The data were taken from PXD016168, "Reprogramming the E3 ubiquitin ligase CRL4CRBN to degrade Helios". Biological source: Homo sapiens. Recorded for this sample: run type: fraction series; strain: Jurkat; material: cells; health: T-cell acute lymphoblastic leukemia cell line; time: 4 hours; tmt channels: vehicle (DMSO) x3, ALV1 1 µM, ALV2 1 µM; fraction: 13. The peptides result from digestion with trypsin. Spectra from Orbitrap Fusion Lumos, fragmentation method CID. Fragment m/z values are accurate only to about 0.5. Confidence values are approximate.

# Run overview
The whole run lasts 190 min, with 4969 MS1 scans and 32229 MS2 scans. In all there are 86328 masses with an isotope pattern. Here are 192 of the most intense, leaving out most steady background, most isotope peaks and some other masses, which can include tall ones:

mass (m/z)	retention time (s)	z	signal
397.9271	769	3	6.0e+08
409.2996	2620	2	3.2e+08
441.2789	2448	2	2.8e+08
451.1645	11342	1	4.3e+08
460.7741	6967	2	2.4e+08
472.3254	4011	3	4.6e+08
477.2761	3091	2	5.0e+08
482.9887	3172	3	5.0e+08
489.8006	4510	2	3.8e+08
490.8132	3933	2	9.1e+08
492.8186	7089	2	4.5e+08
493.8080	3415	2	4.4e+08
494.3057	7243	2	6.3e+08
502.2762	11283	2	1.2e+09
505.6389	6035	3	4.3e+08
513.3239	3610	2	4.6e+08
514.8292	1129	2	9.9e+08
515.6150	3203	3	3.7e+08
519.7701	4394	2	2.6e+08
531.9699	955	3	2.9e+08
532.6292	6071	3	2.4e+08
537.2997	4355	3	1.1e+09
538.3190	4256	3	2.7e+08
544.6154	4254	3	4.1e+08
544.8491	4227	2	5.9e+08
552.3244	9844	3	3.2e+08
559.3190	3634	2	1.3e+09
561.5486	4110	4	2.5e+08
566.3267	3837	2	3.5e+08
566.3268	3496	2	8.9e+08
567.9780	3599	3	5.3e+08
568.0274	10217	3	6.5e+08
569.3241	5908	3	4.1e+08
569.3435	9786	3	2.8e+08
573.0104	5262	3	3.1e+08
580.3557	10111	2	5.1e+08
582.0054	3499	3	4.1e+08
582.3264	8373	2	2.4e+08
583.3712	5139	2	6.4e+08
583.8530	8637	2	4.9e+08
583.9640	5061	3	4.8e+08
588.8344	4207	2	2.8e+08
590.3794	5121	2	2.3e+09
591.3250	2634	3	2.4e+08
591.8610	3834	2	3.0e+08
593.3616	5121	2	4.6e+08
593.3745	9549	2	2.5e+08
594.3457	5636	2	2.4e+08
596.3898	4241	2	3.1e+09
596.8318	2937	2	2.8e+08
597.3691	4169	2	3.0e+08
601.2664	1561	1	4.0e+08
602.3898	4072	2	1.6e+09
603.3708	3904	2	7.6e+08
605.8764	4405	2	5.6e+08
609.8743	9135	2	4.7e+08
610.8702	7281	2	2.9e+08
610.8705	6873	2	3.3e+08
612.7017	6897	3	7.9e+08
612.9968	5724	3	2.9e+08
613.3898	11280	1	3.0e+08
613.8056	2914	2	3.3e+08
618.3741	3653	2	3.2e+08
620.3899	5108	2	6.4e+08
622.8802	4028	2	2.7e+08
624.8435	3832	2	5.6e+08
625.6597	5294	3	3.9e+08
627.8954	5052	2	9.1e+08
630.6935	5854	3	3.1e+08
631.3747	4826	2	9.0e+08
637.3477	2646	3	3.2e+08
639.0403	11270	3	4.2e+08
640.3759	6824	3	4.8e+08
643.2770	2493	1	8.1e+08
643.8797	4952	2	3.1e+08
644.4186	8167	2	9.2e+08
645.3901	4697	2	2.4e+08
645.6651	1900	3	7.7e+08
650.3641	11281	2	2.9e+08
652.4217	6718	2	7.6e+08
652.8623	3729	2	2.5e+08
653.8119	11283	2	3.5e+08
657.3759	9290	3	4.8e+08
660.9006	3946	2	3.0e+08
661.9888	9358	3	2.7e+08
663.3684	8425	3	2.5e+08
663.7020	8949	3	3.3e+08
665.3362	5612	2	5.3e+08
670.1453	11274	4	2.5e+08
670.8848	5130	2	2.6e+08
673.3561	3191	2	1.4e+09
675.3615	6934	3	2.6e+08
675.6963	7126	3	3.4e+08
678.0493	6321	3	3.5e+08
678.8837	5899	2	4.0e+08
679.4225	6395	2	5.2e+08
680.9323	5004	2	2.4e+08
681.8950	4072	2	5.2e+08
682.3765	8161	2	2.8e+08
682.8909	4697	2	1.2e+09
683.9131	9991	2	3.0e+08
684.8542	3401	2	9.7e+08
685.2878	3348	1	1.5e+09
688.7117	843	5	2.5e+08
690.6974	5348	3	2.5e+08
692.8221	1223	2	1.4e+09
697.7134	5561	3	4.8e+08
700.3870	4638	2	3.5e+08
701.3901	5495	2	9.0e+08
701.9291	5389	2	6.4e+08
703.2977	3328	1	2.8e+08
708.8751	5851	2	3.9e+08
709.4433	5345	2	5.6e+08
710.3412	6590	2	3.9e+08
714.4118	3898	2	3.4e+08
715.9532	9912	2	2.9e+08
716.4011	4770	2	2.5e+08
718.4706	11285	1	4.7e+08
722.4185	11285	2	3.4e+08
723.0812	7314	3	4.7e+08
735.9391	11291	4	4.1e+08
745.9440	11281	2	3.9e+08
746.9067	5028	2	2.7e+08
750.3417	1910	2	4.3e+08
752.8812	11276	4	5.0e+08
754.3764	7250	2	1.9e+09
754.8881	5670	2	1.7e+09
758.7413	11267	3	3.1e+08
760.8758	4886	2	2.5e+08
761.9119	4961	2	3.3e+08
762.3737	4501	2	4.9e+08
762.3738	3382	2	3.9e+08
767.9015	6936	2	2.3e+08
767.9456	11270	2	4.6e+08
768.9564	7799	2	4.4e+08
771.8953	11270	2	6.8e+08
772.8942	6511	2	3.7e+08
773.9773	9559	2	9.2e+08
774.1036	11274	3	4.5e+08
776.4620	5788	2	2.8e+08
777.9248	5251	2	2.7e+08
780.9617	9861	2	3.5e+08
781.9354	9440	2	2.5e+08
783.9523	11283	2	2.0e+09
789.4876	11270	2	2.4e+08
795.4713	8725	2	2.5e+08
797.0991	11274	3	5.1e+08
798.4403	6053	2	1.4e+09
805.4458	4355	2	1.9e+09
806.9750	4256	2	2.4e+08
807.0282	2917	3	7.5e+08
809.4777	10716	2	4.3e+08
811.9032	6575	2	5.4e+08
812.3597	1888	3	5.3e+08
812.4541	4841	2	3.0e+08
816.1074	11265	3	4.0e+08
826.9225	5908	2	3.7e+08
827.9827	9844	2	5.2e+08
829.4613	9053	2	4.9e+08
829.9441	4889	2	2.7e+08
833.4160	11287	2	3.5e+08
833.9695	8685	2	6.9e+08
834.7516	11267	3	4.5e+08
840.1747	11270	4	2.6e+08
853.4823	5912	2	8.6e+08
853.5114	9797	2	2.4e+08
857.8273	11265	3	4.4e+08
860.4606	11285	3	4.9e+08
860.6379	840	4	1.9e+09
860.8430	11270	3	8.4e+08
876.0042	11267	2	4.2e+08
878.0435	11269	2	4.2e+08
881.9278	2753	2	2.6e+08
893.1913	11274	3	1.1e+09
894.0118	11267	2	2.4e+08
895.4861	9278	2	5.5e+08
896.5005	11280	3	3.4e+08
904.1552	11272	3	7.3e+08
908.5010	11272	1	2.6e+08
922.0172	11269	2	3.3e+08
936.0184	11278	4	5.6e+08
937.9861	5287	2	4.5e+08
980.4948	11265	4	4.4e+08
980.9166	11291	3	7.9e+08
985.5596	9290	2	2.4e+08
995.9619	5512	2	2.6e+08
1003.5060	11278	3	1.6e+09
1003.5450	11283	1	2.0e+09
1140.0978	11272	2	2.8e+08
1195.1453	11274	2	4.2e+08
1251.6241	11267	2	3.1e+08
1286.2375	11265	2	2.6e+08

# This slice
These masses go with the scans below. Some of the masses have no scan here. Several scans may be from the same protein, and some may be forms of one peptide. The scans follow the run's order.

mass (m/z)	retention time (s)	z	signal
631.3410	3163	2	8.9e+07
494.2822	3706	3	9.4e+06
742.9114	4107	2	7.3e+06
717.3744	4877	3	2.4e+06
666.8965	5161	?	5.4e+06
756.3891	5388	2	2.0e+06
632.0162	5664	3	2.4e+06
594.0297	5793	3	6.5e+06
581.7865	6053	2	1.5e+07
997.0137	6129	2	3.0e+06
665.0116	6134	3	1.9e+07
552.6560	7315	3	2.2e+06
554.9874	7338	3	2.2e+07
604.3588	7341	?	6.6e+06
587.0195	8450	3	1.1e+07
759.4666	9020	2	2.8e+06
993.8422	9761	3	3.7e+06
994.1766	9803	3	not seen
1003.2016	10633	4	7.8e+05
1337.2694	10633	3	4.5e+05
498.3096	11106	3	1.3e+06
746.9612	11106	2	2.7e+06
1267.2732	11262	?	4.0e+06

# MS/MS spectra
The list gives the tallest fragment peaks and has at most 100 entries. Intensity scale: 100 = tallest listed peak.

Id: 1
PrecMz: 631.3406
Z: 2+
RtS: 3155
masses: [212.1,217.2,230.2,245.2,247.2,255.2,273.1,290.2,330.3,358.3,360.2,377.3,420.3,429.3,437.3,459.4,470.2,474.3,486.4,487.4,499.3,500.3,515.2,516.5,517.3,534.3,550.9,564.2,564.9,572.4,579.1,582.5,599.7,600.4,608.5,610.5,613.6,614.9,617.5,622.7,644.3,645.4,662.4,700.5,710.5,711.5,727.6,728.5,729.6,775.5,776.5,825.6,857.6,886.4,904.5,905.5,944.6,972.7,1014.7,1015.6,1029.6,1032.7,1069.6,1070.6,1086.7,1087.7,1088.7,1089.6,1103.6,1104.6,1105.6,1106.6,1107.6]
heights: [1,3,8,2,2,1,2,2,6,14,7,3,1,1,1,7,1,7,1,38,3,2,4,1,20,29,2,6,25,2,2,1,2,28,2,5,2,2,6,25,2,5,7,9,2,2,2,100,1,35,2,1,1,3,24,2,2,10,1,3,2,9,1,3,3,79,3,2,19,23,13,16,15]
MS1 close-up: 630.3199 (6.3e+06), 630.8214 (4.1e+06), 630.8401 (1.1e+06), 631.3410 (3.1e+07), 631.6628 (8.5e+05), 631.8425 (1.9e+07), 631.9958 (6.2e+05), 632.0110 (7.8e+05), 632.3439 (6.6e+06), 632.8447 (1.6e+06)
Possible peptides: {"[TMT6plex]-QELQPFDR": "near certain, 99%"}
From: Transcription factor 7 (TCF7, P36402)
Ions assigned: 728.5 -> b4, 1087.7 -> b7, 487.4 -> b2, 775.5 -> y6, 534.3 -> y4, 600.4 -> b3, 622.7 -> prec-H2O^2, 904.5 -> y7, 517.3 -> y4-NH3, 358.3 -> b1, 972.7 -> b6, 700.5 -> a4, 459.4 -> a2, 662.4 -> y5, 330.3 -> a1, 645.4 -> y5-NH3, 1088.7 -> b7 13C, 1070.6 -> b7-NH3, 886.4 -> y7-H2O, 273.1 -> y2-NH3, 710.5 -> b4-H2O, 572.4 -> a3, 644.3 -> y5-H2O, 905.5 -> y7 13C, 776.5 -> y6 13C, 729.6 -> b4 13C, 825.6 -> b5

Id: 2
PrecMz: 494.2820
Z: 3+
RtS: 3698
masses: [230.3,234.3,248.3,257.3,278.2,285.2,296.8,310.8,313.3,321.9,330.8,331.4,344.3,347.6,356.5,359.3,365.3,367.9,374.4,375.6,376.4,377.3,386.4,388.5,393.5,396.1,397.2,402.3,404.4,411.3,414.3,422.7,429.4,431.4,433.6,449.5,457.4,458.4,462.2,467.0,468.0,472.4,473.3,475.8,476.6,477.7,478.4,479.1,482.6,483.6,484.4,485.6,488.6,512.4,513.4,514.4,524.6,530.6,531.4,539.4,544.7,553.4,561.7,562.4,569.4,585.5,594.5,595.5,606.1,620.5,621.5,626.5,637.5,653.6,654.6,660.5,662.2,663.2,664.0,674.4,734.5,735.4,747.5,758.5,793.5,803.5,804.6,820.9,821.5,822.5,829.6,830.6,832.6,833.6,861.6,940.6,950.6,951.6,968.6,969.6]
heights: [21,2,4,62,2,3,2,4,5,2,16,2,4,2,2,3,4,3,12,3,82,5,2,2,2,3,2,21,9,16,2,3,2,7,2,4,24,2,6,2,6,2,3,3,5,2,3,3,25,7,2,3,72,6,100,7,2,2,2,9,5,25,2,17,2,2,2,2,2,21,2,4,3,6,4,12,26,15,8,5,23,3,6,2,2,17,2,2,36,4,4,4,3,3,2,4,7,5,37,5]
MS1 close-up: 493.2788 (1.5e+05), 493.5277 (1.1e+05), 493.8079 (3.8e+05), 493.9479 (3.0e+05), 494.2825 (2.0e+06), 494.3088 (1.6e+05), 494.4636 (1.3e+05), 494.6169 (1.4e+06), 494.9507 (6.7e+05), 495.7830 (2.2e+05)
Possible peptides: {"[TMT6plex]-NIYNSFHK[TMT6plex]": "near certain, 99%"}
From: Sorting nexin-8 (SNX8, Q9Y5X2)
Ions assigned: 513.4 -> y2, 376.4 -> y1, 488.6 -> prec-H2O^3, 257.3 -> y2^2, 968.6 -> b6, 821.5 -> b5, 553.4 -> b7^2, 457.4 -> b2, 734.5 -> b4, 620.5 -> b3, 402.3 -> b5-H2O^2, 803.5 -> b5-H2O, 330.8 -> y3^2, 411.3 -> b5^2, 374.4 -> y4^2, 660.5 -> y3, 514.4 -> y2 13C, 747.5 -> y4, 969.6 -> b6 13C, 377.3 -> y1 13C, 822.5 -> b5 13C, 344.3 -> b1, 735.4 -> b4 13C, 569.4 -> y7^2, 621.5 -> b3 13C, 861.6 -> y5, 804.6 -> b5-H2O 13C, 458.4 -> b2 13C

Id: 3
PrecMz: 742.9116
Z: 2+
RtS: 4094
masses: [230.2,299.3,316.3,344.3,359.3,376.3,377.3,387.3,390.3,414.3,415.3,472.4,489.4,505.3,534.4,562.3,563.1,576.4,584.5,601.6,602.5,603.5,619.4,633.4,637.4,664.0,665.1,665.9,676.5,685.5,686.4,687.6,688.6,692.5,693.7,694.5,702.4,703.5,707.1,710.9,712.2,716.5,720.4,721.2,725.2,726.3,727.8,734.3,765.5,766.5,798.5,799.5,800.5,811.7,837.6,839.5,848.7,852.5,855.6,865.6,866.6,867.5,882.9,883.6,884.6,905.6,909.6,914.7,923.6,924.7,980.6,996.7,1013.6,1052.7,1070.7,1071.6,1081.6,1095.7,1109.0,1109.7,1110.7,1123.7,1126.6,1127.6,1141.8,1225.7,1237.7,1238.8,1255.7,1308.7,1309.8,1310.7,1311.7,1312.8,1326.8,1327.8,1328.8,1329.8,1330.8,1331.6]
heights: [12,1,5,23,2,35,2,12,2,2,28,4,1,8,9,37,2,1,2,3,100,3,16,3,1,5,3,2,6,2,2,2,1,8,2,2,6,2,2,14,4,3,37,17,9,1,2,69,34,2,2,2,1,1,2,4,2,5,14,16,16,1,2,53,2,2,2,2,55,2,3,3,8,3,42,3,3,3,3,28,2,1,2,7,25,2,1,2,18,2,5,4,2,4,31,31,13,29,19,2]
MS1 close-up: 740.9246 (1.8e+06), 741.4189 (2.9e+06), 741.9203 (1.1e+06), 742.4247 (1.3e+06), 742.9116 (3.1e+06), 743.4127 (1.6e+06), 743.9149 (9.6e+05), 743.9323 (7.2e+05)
Possible peptides: {"[TMT6plex]-NAFGTYPEK[TMT6plex]": "near certain, 99%"}
From: Transcription factor 7 (TCF7, P36402)
Ions assigned: 602.5 -> y3, 734.3 -> prec-H2O^2, 923.6 -> y6, 883.6 -> b6, 1070.7 -> y7, 562.3 -> b3, 720.4 -> b5, 376.3 -> y1, 765.5 -> y4, 415.3 -> b2, 1109.7 -> b8, 1141.8 -> y8, 344.3 -> b1, 619.4 -> b4, 866.6 -> y5, 865.6 -> b6-H2O, 855.6 -> a6, 387.3 -> a2, 534.4 -> a3, 692.5 -> a5, 505.3 -> y2, 702.4 -> b5-H2O, 316.3 -> a1, 1071.6 -> y7 13C, 1052.7 -> y7-H2O, 980.6 -> b7, 1081.6 -> a8, 603.5 -> y3 13C, 905.6 -> y6-H2O, 584.5 -> y3-H2O, 924.7 -> y6 13C, 848.7 -> y5-H2O, 884.6 -> b6 13C, 766.5 -> y4 13C, 377.3 -> y1 13C, 1110.7 -> b8 13C, 867.5 -> y5 13C

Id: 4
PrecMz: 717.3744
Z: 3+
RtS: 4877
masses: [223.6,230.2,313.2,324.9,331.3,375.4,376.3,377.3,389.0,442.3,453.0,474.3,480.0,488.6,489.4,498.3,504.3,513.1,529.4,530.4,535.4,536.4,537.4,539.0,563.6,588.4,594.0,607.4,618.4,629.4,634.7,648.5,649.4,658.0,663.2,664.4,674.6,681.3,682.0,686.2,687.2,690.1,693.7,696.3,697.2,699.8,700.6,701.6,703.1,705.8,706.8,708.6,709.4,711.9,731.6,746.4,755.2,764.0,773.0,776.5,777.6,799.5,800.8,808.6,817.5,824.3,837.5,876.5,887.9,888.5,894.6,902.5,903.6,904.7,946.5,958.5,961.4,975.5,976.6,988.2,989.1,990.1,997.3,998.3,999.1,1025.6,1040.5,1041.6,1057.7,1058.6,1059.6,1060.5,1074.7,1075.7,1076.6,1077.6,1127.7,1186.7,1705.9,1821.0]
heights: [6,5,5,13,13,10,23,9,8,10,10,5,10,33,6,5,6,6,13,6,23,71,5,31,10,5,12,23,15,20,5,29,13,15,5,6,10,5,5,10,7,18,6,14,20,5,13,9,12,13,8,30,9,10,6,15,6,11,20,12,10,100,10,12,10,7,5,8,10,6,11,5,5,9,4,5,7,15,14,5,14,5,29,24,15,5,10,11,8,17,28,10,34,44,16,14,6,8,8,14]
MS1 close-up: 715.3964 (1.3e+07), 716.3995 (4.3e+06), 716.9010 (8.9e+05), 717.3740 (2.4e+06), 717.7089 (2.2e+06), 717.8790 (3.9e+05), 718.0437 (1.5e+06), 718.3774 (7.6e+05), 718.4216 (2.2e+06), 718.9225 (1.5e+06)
Possible peptides: {"[TMT6plex]-FSALQQAVPTESTDN[Deamidated]RR": "near certain, 98%"}
From: Eukaryotic translation initiation factor 4 gamma 1 (EIF4G1, Q04637)
Ions assigned: 799.5 -> y14-H2O^2, 1074.7 -> b8, 488.6 -> b7^2, 539.0 -> y9^2, 648.5 -> b4, 535.4 -> b3, 975.5 -> b7, 331.3 -> y2, 324.9 -> b4^2, 649.4 -> b4 13C, 808.6 -> y14^2, 776.5 -> b5, 375.4 -> y6^2, 887.9 -> y16^2, 904.7 -> b6, 876.5 -> a6, 1057.7 -> b8-NH3, 961.4 -> y8-H2O, 223.6 -> y3^2, 958.5 -> b7-NH3, 588.4 -> y10^2

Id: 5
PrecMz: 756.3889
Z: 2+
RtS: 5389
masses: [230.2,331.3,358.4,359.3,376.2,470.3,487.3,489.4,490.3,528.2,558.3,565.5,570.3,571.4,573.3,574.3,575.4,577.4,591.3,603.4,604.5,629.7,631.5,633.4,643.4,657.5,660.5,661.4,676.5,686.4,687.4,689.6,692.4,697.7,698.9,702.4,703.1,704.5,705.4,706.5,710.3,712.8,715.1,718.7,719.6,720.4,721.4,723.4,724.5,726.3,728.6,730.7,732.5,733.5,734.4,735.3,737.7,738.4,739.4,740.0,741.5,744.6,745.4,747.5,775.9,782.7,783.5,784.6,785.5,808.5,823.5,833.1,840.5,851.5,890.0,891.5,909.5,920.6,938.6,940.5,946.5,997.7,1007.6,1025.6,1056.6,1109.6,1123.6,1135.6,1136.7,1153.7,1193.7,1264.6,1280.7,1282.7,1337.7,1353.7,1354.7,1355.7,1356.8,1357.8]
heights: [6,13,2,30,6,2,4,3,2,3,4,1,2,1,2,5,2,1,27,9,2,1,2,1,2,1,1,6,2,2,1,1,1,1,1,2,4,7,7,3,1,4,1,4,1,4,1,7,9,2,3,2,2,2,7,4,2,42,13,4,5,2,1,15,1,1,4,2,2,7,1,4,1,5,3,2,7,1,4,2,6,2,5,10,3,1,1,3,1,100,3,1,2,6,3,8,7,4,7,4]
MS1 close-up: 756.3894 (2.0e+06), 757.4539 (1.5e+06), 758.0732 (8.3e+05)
Possible peptides: {"[TMT6plex]-EPFTFSSPASGR": "near certain, 99%"}
From: Transcription initiation factor TFIID subunit 2 (TAF2, Q6P1X5)
Ions assigned: 1153.7 -> y11, 359.3 -> b1, 747.5 -> prec-H2O^2, 331.3 -> a1, 1025.6 -> b7, 603.4 -> b3, 909.5 -> y9, 704.5 -> b4, 808.5 -> y8, 661.4 -> y7, 851.5 -> b5, 574.3 -> y6, 1007.6 -> b7-H2O, 487.3 -> y5, 938.6 -> b6, 1337.7 -> b11, 1056.6 -> y10, 1193.7 -> b9, 1135.6 -> y11-H2O, 686.4 -> b4-H2O, 643.4 -> y7-H2O, 470.3 -> y5-NH3, 604.5 -> b3 13C, 687.4 -> b4-H2O 13C

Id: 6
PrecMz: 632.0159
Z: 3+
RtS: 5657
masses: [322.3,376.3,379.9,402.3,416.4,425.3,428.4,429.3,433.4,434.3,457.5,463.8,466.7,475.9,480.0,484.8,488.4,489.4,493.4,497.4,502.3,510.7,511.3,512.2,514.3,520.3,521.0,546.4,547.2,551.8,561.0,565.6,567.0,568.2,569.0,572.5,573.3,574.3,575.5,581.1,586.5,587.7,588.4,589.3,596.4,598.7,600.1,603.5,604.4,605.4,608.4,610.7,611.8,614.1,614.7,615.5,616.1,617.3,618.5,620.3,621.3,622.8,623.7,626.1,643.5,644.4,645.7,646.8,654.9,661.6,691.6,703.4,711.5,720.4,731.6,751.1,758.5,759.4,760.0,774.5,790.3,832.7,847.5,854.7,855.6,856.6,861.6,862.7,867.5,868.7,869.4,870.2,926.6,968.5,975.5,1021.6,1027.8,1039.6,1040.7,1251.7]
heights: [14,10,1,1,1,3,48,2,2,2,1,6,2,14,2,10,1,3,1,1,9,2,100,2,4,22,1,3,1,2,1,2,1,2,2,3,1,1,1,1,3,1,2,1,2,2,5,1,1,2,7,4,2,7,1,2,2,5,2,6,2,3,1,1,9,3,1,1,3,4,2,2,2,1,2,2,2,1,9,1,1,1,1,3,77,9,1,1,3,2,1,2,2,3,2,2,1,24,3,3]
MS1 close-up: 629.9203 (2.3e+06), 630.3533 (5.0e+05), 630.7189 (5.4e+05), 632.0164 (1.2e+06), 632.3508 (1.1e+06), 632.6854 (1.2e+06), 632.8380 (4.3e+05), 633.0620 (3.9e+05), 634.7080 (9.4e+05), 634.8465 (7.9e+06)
Possible peptides: {"[TMT6plex]-ASSTGSFTAPDPGLK[TMT6plex]": "near certain, 99%"}
From: SURP and G-patch domain-containing protein 1 (SUGP1, Q8IWZ8)
Ions assigned: 511.3 -> b9-H2O^2, 855.6 -> y6, 428.4 -> y6^2, 1039.6 -> b9, 520.3 -> b9^2, 322.3 -> y4^2, 475.9 -> b8-H2O^2, 376.3 -> y1, 484.8 -> b8^2, 760.0 -> b14^2, 643.5 -> y4, 856.6 -> y6 13C, 463.8 -> y7^2, 514.3 -> y8^2, 867.5 -> b7, 489.4 -> y2, 546.4 -> y3, 968.5 -> b8, 1040.7 -> b9 13C, 425.3 -> b7-H2O^2, 1251.7 -> b11, 644.4 -> y4 13C, 926.6 -> y7, 758.5 -> y5, 751.1 -> b14-H2O^2, 868.7 -> b7 13C, 434.3 -> b7^2, 759.4 -> y5 13C

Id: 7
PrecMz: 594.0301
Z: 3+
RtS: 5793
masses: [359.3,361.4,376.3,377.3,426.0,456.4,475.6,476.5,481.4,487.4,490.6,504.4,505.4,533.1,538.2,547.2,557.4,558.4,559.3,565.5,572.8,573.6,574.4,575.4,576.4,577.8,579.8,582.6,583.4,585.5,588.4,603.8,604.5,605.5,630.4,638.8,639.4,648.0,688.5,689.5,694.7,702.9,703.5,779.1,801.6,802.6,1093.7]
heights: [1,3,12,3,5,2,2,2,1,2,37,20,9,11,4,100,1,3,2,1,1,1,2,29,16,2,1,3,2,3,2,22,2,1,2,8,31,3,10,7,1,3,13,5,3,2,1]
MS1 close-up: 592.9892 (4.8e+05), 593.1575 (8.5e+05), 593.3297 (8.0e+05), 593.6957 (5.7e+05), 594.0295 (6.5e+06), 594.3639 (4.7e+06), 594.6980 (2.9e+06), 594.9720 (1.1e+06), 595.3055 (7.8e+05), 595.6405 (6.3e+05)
Possible peptides: {"[TMT6plex]-ILHQEELIAQK[TMT6plex]": "near certain, 99%"}
From: SURP and G-patch domain-containing protein 1 (SUGP1, Q8IWZ8)
Ions assigned: 547.2 -> b7^2, 490.6 -> b6^2, 575.4 -> y3, 603.8 -> b8^2, 504.4 -> y2, 376.3 -> y1, 688.5 -> y4, 505.4 -> y2 13C, 638.8 -> b9^2, 426.0 -> b5^2, 377.3 -> y1 13C, 558.4 -> y3-NH3, 702.9 -> b10^2, 801.6 -> y5, 361.4 -> b4^2, 585.5 -> y8-H2O^2, 456.4 -> b2

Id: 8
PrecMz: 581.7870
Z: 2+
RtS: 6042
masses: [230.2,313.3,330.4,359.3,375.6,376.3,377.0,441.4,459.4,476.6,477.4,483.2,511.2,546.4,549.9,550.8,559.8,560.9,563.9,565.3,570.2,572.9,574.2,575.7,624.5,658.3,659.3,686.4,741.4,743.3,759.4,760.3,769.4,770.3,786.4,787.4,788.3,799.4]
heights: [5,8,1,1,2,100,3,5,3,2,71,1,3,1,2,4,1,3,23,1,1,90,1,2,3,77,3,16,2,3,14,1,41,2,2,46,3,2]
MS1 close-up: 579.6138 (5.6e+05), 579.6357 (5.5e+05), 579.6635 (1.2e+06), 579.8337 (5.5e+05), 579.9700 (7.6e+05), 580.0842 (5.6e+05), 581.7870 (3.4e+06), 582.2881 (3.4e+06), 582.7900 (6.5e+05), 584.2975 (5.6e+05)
Possible peptides: unassigned

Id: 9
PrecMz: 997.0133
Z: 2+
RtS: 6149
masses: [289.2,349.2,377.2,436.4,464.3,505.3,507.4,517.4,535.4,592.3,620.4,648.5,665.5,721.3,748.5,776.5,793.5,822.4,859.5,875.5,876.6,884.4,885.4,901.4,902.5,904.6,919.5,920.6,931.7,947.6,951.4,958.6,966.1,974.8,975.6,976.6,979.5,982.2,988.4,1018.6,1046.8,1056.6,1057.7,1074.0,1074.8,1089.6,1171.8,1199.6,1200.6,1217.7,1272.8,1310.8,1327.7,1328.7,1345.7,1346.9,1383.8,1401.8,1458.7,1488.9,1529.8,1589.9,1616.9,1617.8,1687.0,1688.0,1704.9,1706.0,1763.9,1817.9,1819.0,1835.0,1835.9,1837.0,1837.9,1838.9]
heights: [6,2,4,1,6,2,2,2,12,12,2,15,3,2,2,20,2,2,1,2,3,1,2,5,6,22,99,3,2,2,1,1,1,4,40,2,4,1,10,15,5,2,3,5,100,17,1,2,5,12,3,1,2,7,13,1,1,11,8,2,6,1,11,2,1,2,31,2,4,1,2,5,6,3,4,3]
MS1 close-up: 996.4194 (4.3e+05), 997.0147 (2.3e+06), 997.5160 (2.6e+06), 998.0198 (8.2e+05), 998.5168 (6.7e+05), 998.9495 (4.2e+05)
Relative to scan 4, the neutral mass is about 157.09 Da lighter. The peaks in common include that scan's b3, b4, b5, b6, b7 and b8.
Possible peptides: {"[TMT6plex]-FSALQQAVPTESTDNR": "near certain, 99%"}
From: Eukaryotic translation initiation factor 4 gamma 1 (EIF4G1, Q04637)
Ions assigned: 1074.8 -> b8, 919.5 -> y8, 975.6 -> b7, 1704.9 -> b14, 904.6 -> b6, 776.5 -> b5, 1089.6 -> y10, 648.5 -> b4, 1018.6 -> y9, 1345.7 -> y12, 535.4 -> b3, 592.3 -> y5, 1217.7 -> y11, 1401.8 -> b11, 1616.9 -> y15, 988.4 -> prec-H2O^2, 1458.7 -> y13, 1328.7 -> y12-NH3, 464.3 -> b2, 902.5 -> y8-NH3, 1529.8 -> y14, 289.2 -> y2, 1200.6 -> y11-NH3, 1046.8 -> a8, 901.4 -> y8-H2O, 377.2 -> b1, 876.6 -> a6, 920.6 -> y8 13C, 1272.8 -> b10, 1057.7 -> b8-NH3, 976.6 -> b7 13C, 507.4 -> a3, 947.6 -> a7, 1819.0 -> b15, 822.4 -> y7, 1706.0 -> b14 13C, 505.3 -> y4, 1617.8 -> y15 13C, 1488.9 -> b12, 517.4 -> b3-H2O, 436.4 -> a2, 958.6 -> b7-NH3, 1346.9 -> y12 13C

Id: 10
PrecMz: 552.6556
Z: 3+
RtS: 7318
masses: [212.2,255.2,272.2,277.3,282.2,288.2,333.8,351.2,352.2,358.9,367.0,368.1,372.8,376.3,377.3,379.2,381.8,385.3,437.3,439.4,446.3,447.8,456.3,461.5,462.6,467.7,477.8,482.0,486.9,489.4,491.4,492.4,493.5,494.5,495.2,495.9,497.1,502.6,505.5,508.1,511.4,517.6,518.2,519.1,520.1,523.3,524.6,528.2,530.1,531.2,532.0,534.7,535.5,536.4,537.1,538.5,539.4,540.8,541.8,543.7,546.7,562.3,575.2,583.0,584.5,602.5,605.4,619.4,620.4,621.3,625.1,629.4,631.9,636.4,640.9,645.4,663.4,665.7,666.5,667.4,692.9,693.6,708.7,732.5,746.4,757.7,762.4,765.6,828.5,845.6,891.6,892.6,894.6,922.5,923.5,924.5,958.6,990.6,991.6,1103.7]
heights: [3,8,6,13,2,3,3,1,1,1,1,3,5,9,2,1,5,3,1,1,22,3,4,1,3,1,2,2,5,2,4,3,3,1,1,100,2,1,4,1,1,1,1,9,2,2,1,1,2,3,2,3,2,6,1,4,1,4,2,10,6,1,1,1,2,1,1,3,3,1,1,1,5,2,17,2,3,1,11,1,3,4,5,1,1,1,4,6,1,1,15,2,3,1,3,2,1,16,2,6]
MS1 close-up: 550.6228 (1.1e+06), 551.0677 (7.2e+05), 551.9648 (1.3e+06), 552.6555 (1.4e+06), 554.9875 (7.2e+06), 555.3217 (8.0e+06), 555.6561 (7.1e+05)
Possible peptides: {"[TMT6plex]-TSGSTVEVIPALPR": "near certain, 99%"}
From: Trafficking protein particle complex subunit 9 (TRAPPC9, Q96Q05)
Ions assigned: 495.9 -> b8^2, 446.3 -> b7^2, 990.6 -> b8, 891.6 -> b7, 277.3 -> y5^2, 666.5 -> y6, 543.7 -> b9-H2O^2, 255.2 -> y2-NH3, 536.4 -> y5-NH3, 765.6 -> y7, 272.2 -> y2, 1103.7 -> b9, 456.3 -> y4, 762.4 -> b6, 894.6 -> y8, 385.3 -> y3, 447.8 -> y8^2, 333.8 -> y6^2, 636.4 -> b11^2, 892.6 -> b7 13C, 991.6 -> b8 13C, 667.4 -> y6 13C

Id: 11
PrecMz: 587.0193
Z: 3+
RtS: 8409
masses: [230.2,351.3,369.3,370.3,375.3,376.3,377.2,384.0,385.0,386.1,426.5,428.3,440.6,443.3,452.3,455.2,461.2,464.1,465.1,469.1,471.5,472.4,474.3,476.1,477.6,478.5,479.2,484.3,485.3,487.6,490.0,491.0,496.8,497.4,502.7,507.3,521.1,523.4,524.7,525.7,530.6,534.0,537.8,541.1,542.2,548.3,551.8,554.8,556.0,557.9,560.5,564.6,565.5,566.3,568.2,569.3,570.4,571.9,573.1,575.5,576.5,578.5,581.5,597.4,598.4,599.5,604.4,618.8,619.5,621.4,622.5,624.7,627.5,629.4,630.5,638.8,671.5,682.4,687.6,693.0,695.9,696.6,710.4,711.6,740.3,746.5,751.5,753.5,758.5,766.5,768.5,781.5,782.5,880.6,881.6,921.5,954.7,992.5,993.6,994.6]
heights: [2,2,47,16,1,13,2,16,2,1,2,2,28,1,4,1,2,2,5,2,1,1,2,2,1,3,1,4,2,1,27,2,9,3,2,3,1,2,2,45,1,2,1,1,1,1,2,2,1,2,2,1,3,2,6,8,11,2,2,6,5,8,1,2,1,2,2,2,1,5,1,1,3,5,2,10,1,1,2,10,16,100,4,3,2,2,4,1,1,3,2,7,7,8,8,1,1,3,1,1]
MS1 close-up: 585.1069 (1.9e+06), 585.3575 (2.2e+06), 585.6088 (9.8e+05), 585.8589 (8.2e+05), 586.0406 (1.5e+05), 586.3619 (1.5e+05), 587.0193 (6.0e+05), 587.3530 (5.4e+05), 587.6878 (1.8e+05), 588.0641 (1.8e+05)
Possible peptides: {"[TMT6plex]-LASQHLVAILDPPR": "near certain, 99%"}
From: tRNA (uracil-5-)-methyltransferase homolog A (TRMT2A, Q8IZ69)
Ions assigned: 369.3 -> y3, 525.7 -> b8^2, 440.6 -> b6^2 or y8^2, 490.0 -> b7^2, 695.9 -> b11^2, 384.0 -> b5^2, 370.3 -> y3 13C, 638.8 -> b10^2, 880.6 -> y8, 781.5 -> y7, 629.4 -> b4, 710.4 -> y6, 484.3 -> y4, 497.4 -> y9^2, 766.5 -> b5, 597.4 -> y5, 351.3 -> y3-H2O, 630.5 -> b4 13C

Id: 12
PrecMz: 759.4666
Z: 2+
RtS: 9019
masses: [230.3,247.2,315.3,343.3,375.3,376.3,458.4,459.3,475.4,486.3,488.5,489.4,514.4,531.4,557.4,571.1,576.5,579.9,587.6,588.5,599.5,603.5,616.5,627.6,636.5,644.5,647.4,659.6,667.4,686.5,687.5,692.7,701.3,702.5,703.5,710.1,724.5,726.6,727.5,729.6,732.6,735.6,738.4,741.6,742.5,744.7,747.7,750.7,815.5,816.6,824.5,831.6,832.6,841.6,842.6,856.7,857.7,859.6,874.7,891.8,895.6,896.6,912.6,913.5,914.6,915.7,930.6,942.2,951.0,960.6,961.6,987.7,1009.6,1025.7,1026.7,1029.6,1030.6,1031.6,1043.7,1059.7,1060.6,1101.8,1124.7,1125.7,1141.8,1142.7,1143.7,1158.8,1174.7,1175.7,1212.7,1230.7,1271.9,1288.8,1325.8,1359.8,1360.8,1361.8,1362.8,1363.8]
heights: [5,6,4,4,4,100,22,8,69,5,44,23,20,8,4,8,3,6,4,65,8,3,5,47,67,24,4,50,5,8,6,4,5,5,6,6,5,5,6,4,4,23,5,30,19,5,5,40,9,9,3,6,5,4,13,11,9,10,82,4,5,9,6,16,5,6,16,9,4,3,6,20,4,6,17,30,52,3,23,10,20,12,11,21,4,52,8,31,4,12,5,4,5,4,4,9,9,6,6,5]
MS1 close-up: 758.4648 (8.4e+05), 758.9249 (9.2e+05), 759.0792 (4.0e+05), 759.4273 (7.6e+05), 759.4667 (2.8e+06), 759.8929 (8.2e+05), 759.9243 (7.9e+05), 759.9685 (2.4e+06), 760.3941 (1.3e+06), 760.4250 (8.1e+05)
Possible peptides: {"VFIGNLNTALVK[TMT6plex]": "very likely, 85%", "VFIGNLNTAIVK[TMT6plex]": "long shot, 10%"}
I/L variants: identical fragment masses.
From: RNA-binding protein Raly (RALY, Q9UKM9) (or a close relative)
Ions assigned, assuming the first: 376.3 -> y1, 874.7 -> y6, 475.4 -> y2, 636.5 -> y10^2, 588.5 -> y3, 1142.7 -> b11, 659.6 -> y4, 750.7 -> prec-H2O^2, 1158.8 -> y9, 644.5 -> b6, 1043.7 -> b10, 458.4 -> y2-NH3, 1125.7 -> b11-NH3, 514.4 -> b5-NH3, 987.7 -> y7, 1026.7 -> b10-NH3, 913.5 -> b9-NH3, 930.6 -> b9, 842.6 -> b8-NH3, 1101.8 -> y8, 1124.7 -> b11-H2O, 856.7 -> y6-H2O, 859.6 -> b8, 1143.7 -> b11 13C, 571.1 -> y9-H2O^2, 459.3 -> y2-NH3 13C, 531.4 -> b5, 710.1 -> y11^2, 579.9 -> y9^2, 1025.7 -> b10-H2O, 831.6 -> a8, 912.6 -> b9-H2O, 247.2 -> b2, 616.5 -> a6, 1271.9 -> y10, 914.6 -> b9-NH3 13C, 841.6 -> b8-H2O, 1141.8 -> y9-NH3

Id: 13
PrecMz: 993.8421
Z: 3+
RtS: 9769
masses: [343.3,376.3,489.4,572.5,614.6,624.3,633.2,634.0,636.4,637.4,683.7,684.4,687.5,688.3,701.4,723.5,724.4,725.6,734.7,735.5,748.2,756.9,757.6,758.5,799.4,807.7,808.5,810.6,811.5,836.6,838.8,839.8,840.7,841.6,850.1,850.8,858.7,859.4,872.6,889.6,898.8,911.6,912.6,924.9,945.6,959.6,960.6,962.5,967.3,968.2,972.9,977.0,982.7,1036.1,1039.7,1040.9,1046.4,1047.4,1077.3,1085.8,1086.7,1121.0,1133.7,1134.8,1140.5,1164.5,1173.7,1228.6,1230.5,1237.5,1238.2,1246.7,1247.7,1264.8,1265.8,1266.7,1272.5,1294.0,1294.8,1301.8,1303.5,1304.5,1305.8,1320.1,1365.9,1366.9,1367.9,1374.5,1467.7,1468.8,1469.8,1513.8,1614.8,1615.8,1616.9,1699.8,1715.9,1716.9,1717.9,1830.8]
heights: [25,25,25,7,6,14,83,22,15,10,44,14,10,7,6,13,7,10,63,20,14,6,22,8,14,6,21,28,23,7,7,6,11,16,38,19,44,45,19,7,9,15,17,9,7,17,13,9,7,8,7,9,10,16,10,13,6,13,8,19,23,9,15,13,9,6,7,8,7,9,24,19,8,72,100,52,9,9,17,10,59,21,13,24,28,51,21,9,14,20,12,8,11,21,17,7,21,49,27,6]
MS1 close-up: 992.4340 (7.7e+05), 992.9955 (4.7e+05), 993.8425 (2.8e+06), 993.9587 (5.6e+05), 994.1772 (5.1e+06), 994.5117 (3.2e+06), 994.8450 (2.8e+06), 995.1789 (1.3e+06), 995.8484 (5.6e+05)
Possible peptides: {"[TMT6plex]-LPSSSGNSSSGNYFTPQQTSSFLK[TMT6plex]": "near certain, 99%"}
From: Transcription factor SPT20 homolog (SUPT20H, Q8NEM7)
Ions assigned: 633.2 -> y9^2, 1264.8 -> y9, 734.7 -> b13^2, 683.7 -> y10^2, 858.7 -> b15^2, 810.6 -> y5, 1365.9 -> y10, 376.3 -> y1, 343.3 -> b1, 489.4 -> y2, 1715.9 -> b15, 872.6 -> b7, 1085.8 -> b19^2, 959.6 -> b8, 1133.7 -> b10, 911.6 -> y6, 636.4 -> y3, 1467.7 -> b13, 1134.8 -> b10 13C, 960.6 -> b8 13C, 723.5 -> y4, 1614.8 -> b14, 725.6 -> b13-H2O^2, 1039.7 -> y7, 758.5 -> b6, 1173.7 -> b11-NH3, 838.8 -> y12^2, 724.4 -> y4 13C, 701.4 -> b5, 756.9 -> y11^2

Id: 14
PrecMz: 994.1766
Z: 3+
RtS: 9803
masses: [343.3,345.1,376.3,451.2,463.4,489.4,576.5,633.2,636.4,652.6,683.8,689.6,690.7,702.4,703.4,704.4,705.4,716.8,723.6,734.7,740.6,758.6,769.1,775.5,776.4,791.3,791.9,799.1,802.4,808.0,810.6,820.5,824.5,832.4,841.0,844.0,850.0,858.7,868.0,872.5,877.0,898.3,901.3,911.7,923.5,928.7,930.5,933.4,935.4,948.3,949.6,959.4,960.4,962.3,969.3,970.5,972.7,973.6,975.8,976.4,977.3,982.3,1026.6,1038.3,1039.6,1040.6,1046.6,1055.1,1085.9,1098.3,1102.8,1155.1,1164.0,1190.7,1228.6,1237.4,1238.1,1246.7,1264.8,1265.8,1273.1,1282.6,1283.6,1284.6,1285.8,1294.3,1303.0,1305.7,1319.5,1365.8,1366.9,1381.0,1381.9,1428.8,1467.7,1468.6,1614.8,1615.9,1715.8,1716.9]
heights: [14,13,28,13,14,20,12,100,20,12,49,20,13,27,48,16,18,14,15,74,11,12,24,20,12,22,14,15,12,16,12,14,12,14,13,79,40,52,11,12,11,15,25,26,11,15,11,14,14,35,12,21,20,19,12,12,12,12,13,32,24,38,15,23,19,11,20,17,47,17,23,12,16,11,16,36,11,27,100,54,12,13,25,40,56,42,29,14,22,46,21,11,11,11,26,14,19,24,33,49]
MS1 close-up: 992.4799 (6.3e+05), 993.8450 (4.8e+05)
Possible peptides: {"[TMT6plex]-LPSSSGNSSSGNYFTPQQTSSFLK[TMT6plex] isolated at M+1": "very likely, 95%"}
From: Transcription factor SPT20 homolog (SUPT20H, Q8NEM7)
Ions assigned: 633.2 -> y9^2, 1264.8 -> y9, 734.7 -> b13^2, 1265.8 -> y9 13C, 858.7 -> b15^2, 1085.9 -> b19^2, 1365.8 -> y10, 1237.4 -> b22-H2O^2, 1715.8 -> b15, 376.3 -> y1, 1467.7 -> b13, 911.7 -> y6, 1615.9 -> b14 13C, 1319.5 -> y23^2, 1366.9 -> y10 13C, 636.4 -> y3, 489.4 -> y2, 1046.6 -> b9, 1614.8 -> b14, 1039.6 -> y7, 808.0 -> b14^2, 723.6 -> y4, 343.3 -> b1, 1468.6 -> b13 13C, 810.6 -> y5, 872.5 -> b7, 758.6 -> b6, 1040.6 -> y7 13C, 1190.7 -> b11

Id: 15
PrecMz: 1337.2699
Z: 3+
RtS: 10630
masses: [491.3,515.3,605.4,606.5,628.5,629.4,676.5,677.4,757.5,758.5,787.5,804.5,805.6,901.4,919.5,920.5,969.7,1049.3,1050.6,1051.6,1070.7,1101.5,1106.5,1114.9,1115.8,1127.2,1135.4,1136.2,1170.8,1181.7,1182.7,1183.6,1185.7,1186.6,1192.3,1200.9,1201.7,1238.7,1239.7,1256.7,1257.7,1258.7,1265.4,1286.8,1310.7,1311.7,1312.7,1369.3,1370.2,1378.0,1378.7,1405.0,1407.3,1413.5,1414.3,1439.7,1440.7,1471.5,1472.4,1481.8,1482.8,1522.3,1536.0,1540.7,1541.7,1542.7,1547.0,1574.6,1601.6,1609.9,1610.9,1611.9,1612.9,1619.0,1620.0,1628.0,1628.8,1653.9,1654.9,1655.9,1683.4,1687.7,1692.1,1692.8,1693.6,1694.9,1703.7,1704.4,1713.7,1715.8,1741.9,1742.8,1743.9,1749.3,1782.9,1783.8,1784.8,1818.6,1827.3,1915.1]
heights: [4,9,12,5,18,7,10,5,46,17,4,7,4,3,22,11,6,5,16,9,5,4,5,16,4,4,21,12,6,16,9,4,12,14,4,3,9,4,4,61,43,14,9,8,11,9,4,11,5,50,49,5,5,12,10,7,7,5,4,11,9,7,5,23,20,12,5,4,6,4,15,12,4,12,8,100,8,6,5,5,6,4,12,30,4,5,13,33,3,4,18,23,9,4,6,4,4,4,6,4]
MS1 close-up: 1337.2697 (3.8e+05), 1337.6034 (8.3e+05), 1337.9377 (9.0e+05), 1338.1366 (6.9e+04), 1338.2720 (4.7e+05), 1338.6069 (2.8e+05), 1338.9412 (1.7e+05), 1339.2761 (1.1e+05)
Possible peptides: {"[TMT6plex]-EGVIEPDTDAPQEMGDENAEITEEMMDQANDK[TMT6plex]": "near certain, 99%"}
From: Hsc70-interacting protein (ST13, P50502)
Ions assigned: 1256.7 -> b10, 1378.0 -> y22^2, 757.5 -> b5, 1257.7 -> b10 13C, 1742.8 -> b14 13C, 1540.7 -> y11, 919.5 -> y6, 1135.4 -> y18^2, 1541.7 -> y11 13C, 628.5 -> b4, 1741.9 -> b14, 758.5 -> b5 13C, 1181.7 -> y8, 1114.9 -> b19^2, 1050.6 -> y7, 1610.9 -> b13, 1703.7 -> b29^2, 1413.5 -> y23^2, 1185.7 -> b9, 1692.1 -> y28^2, 605.4 -> y3, 1611.9 -> b13 13C, 1481.8 -> b12, 920.5 -> y6 13C, 1310.7 -> y9, 676.5 -> y4, 1265.4 -> y20^2, 1051.6 -> y7 13C, 515.3 -> b3, 1182.7 -> y8 13C, 1482.8 -> b12 13C, 1311.7 -> y9 13C, 1440.7 -> y10 13C, 1439.7 -> y10, 629.4 -> b4 13C, 804.5 -> y5, 1653.9 -> y12, 969.7 -> b7, 1782.9 -> y13, 1070.7 -> b8, 1654.9 -> y12 13C, 1049.3 -> y16^2, 677.4 -> y4 13C, 606.5 -> y3 13C, 1106.5 -> y17^2, 1238.7 -> b10-H2O, 1783.8 -> y13 13C, 805.6 -> y5 13C, 787.5 -> y5-NH3, 1239.7 -> b10-H2O 13C, 491.3 -> y2, 1200.9 -> y19^2

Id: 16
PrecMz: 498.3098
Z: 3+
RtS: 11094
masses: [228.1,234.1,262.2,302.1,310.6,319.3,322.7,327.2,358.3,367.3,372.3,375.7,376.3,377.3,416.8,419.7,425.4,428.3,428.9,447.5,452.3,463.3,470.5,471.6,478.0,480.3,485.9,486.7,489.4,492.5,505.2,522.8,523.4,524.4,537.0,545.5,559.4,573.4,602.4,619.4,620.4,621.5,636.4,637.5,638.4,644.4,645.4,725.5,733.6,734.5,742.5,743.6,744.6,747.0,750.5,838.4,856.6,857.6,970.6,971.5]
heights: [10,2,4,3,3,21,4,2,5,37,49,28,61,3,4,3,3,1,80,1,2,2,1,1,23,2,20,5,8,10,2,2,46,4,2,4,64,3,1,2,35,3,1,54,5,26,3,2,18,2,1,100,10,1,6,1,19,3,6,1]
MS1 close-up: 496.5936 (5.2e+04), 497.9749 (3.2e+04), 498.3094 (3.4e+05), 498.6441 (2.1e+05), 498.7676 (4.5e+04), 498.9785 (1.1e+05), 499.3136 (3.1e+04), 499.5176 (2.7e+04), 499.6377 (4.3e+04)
Possible peptides: {"[TMT6plex]-TLEAVLNFK[TMT6plex]": "near certain, 99%"}
From: Trafficking protein particle complex subunit 9 (TRAPPC9, Q96Q05)
Ions assigned: 743.6 -> b5, 428.9 -> b6^2, 559.4 -> b8^2, 376.3 -> y1, 637.5 -> y3, 372.3 -> b5^2, 523.4 -> y2, 620.4 -> y3-NH3, 375.7 -> y4^2, 644.4 -> b4, 319.3 -> y3^2, 485.9 -> b7^2, 856.6 -> b6, 733.6 -> y4-NH3, 492.5 -> prec-H2O^3, 744.6 -> b5 13C, 750.5 -> y4, 970.6 -> b7, 358.3 -> y1-H2O, 638.4 -> y3 13C, 262.2 -> y2^2, 545.5 -> a3, 524.4 -> y2 13C, 322.7 -> b4^2, 425.4 -> y5^2, 377.3 -> y1 13C, 645.4 -> b4 13C, 573.4 -> b3, 621.5 -> y3-NH3 13C, 857.6 -> b6 13C, 734.5 -> y4-NH3 13C, 619.4 -> y3-H2O, 971.5 -> b7 13C

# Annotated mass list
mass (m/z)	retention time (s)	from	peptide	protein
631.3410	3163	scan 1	[TMT6plex]-QELQPFDR	TCF7
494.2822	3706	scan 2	[TMT6plex]-NIYNSFHK[TMT6plex]	SNX8
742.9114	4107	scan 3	[TMT6plex]-NAFGTYPEK[TMT6plex]	TCF7
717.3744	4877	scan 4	[TMT6plex]-FSALQQAVPTESTDN[Deamidated]RR	EIF4G1
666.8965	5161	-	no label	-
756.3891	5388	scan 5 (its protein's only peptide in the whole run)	[TMT6plex]-EPFTFSSPASGR	TAF2 (rests on one peptide)
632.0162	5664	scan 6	[TMT6plex]-ASSTGSFTAPDPGLK[TMT6plex]	SUGP1
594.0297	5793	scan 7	[TMT6plex]-ILHQEELIAQK[TMT6plex]	SUGP1
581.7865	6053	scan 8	no label	-
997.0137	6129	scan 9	[TMT6plex]-FSALQQAVPTESTDNR	EIF4G1
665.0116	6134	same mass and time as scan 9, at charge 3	[TMT6plex]-FSALQQAVPTESTDNR	EIF4G1
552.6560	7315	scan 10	[TMT6plex]-TSGSTVEVIPALPR	TRAPPC9
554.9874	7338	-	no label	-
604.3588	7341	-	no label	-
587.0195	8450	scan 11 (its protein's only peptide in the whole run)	[TMT6plex]-LASQHLVAILDPPR	TRMT2A (rests on one peptide)
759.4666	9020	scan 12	VFIGNLNTALVK[TMT6plex]	RALY (or a close relative)
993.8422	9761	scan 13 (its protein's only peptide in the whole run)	[TMT6plex]-LPSSSGNSSSGNYFTPQQTSSFLK[TMT6plex]	SUPT20H (rests on one peptide)
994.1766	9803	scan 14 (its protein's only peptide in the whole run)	[TMT6plex]-LPSSSGNSSSGNYFTPQQTSSFLK[TMT6plex] isolated at M+1	SUPT20H (rests on one peptide)
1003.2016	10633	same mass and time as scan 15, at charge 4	[TMT6plex]-EGVIEPDTDAPQEMGDENAEITEEMMDQANDK[TMT6plex]	ST13
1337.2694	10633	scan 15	[TMT6plex]-EGVIEPDTDAPQEMGDENAEITEEMMDQANDK[TMT6plex]	ST13
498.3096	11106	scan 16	[TMT6plex]-TLEAVLNFK[TMT6plex]	TRAPPC9
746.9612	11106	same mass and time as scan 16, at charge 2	[TMT6plex]-TLEAVLNFK[TMT6plex]	TRAPPC9
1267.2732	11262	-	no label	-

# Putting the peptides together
- Scans 1 and 3: 2 peptides of Transcription factor 7 (TCF7, P36402). These scans cover residues 243-250 and 363-371 of its 384 residues.
- Scans 4 and 9: 2 peptides of Eukaryotic translation initiation factor 4 gamma 1 (EIF4G1, Q04637). These scans cover residues 1123-1139 of its 1599 residues.
- Scans 6 and 7: 2 peptides of SURP and G-patch domain-containing protein 1 (SUGP1, Q8IWZ8). These scans cover residues 32-42 and 321-335 of its 645 residues.
- Scans 10 and 16: 2 peptides of Trafficking protein particle complex subunit 9 (TRAPPC9, Q96Q05). These scans cover residues 683-696 and 853-861 of its 1148 residues.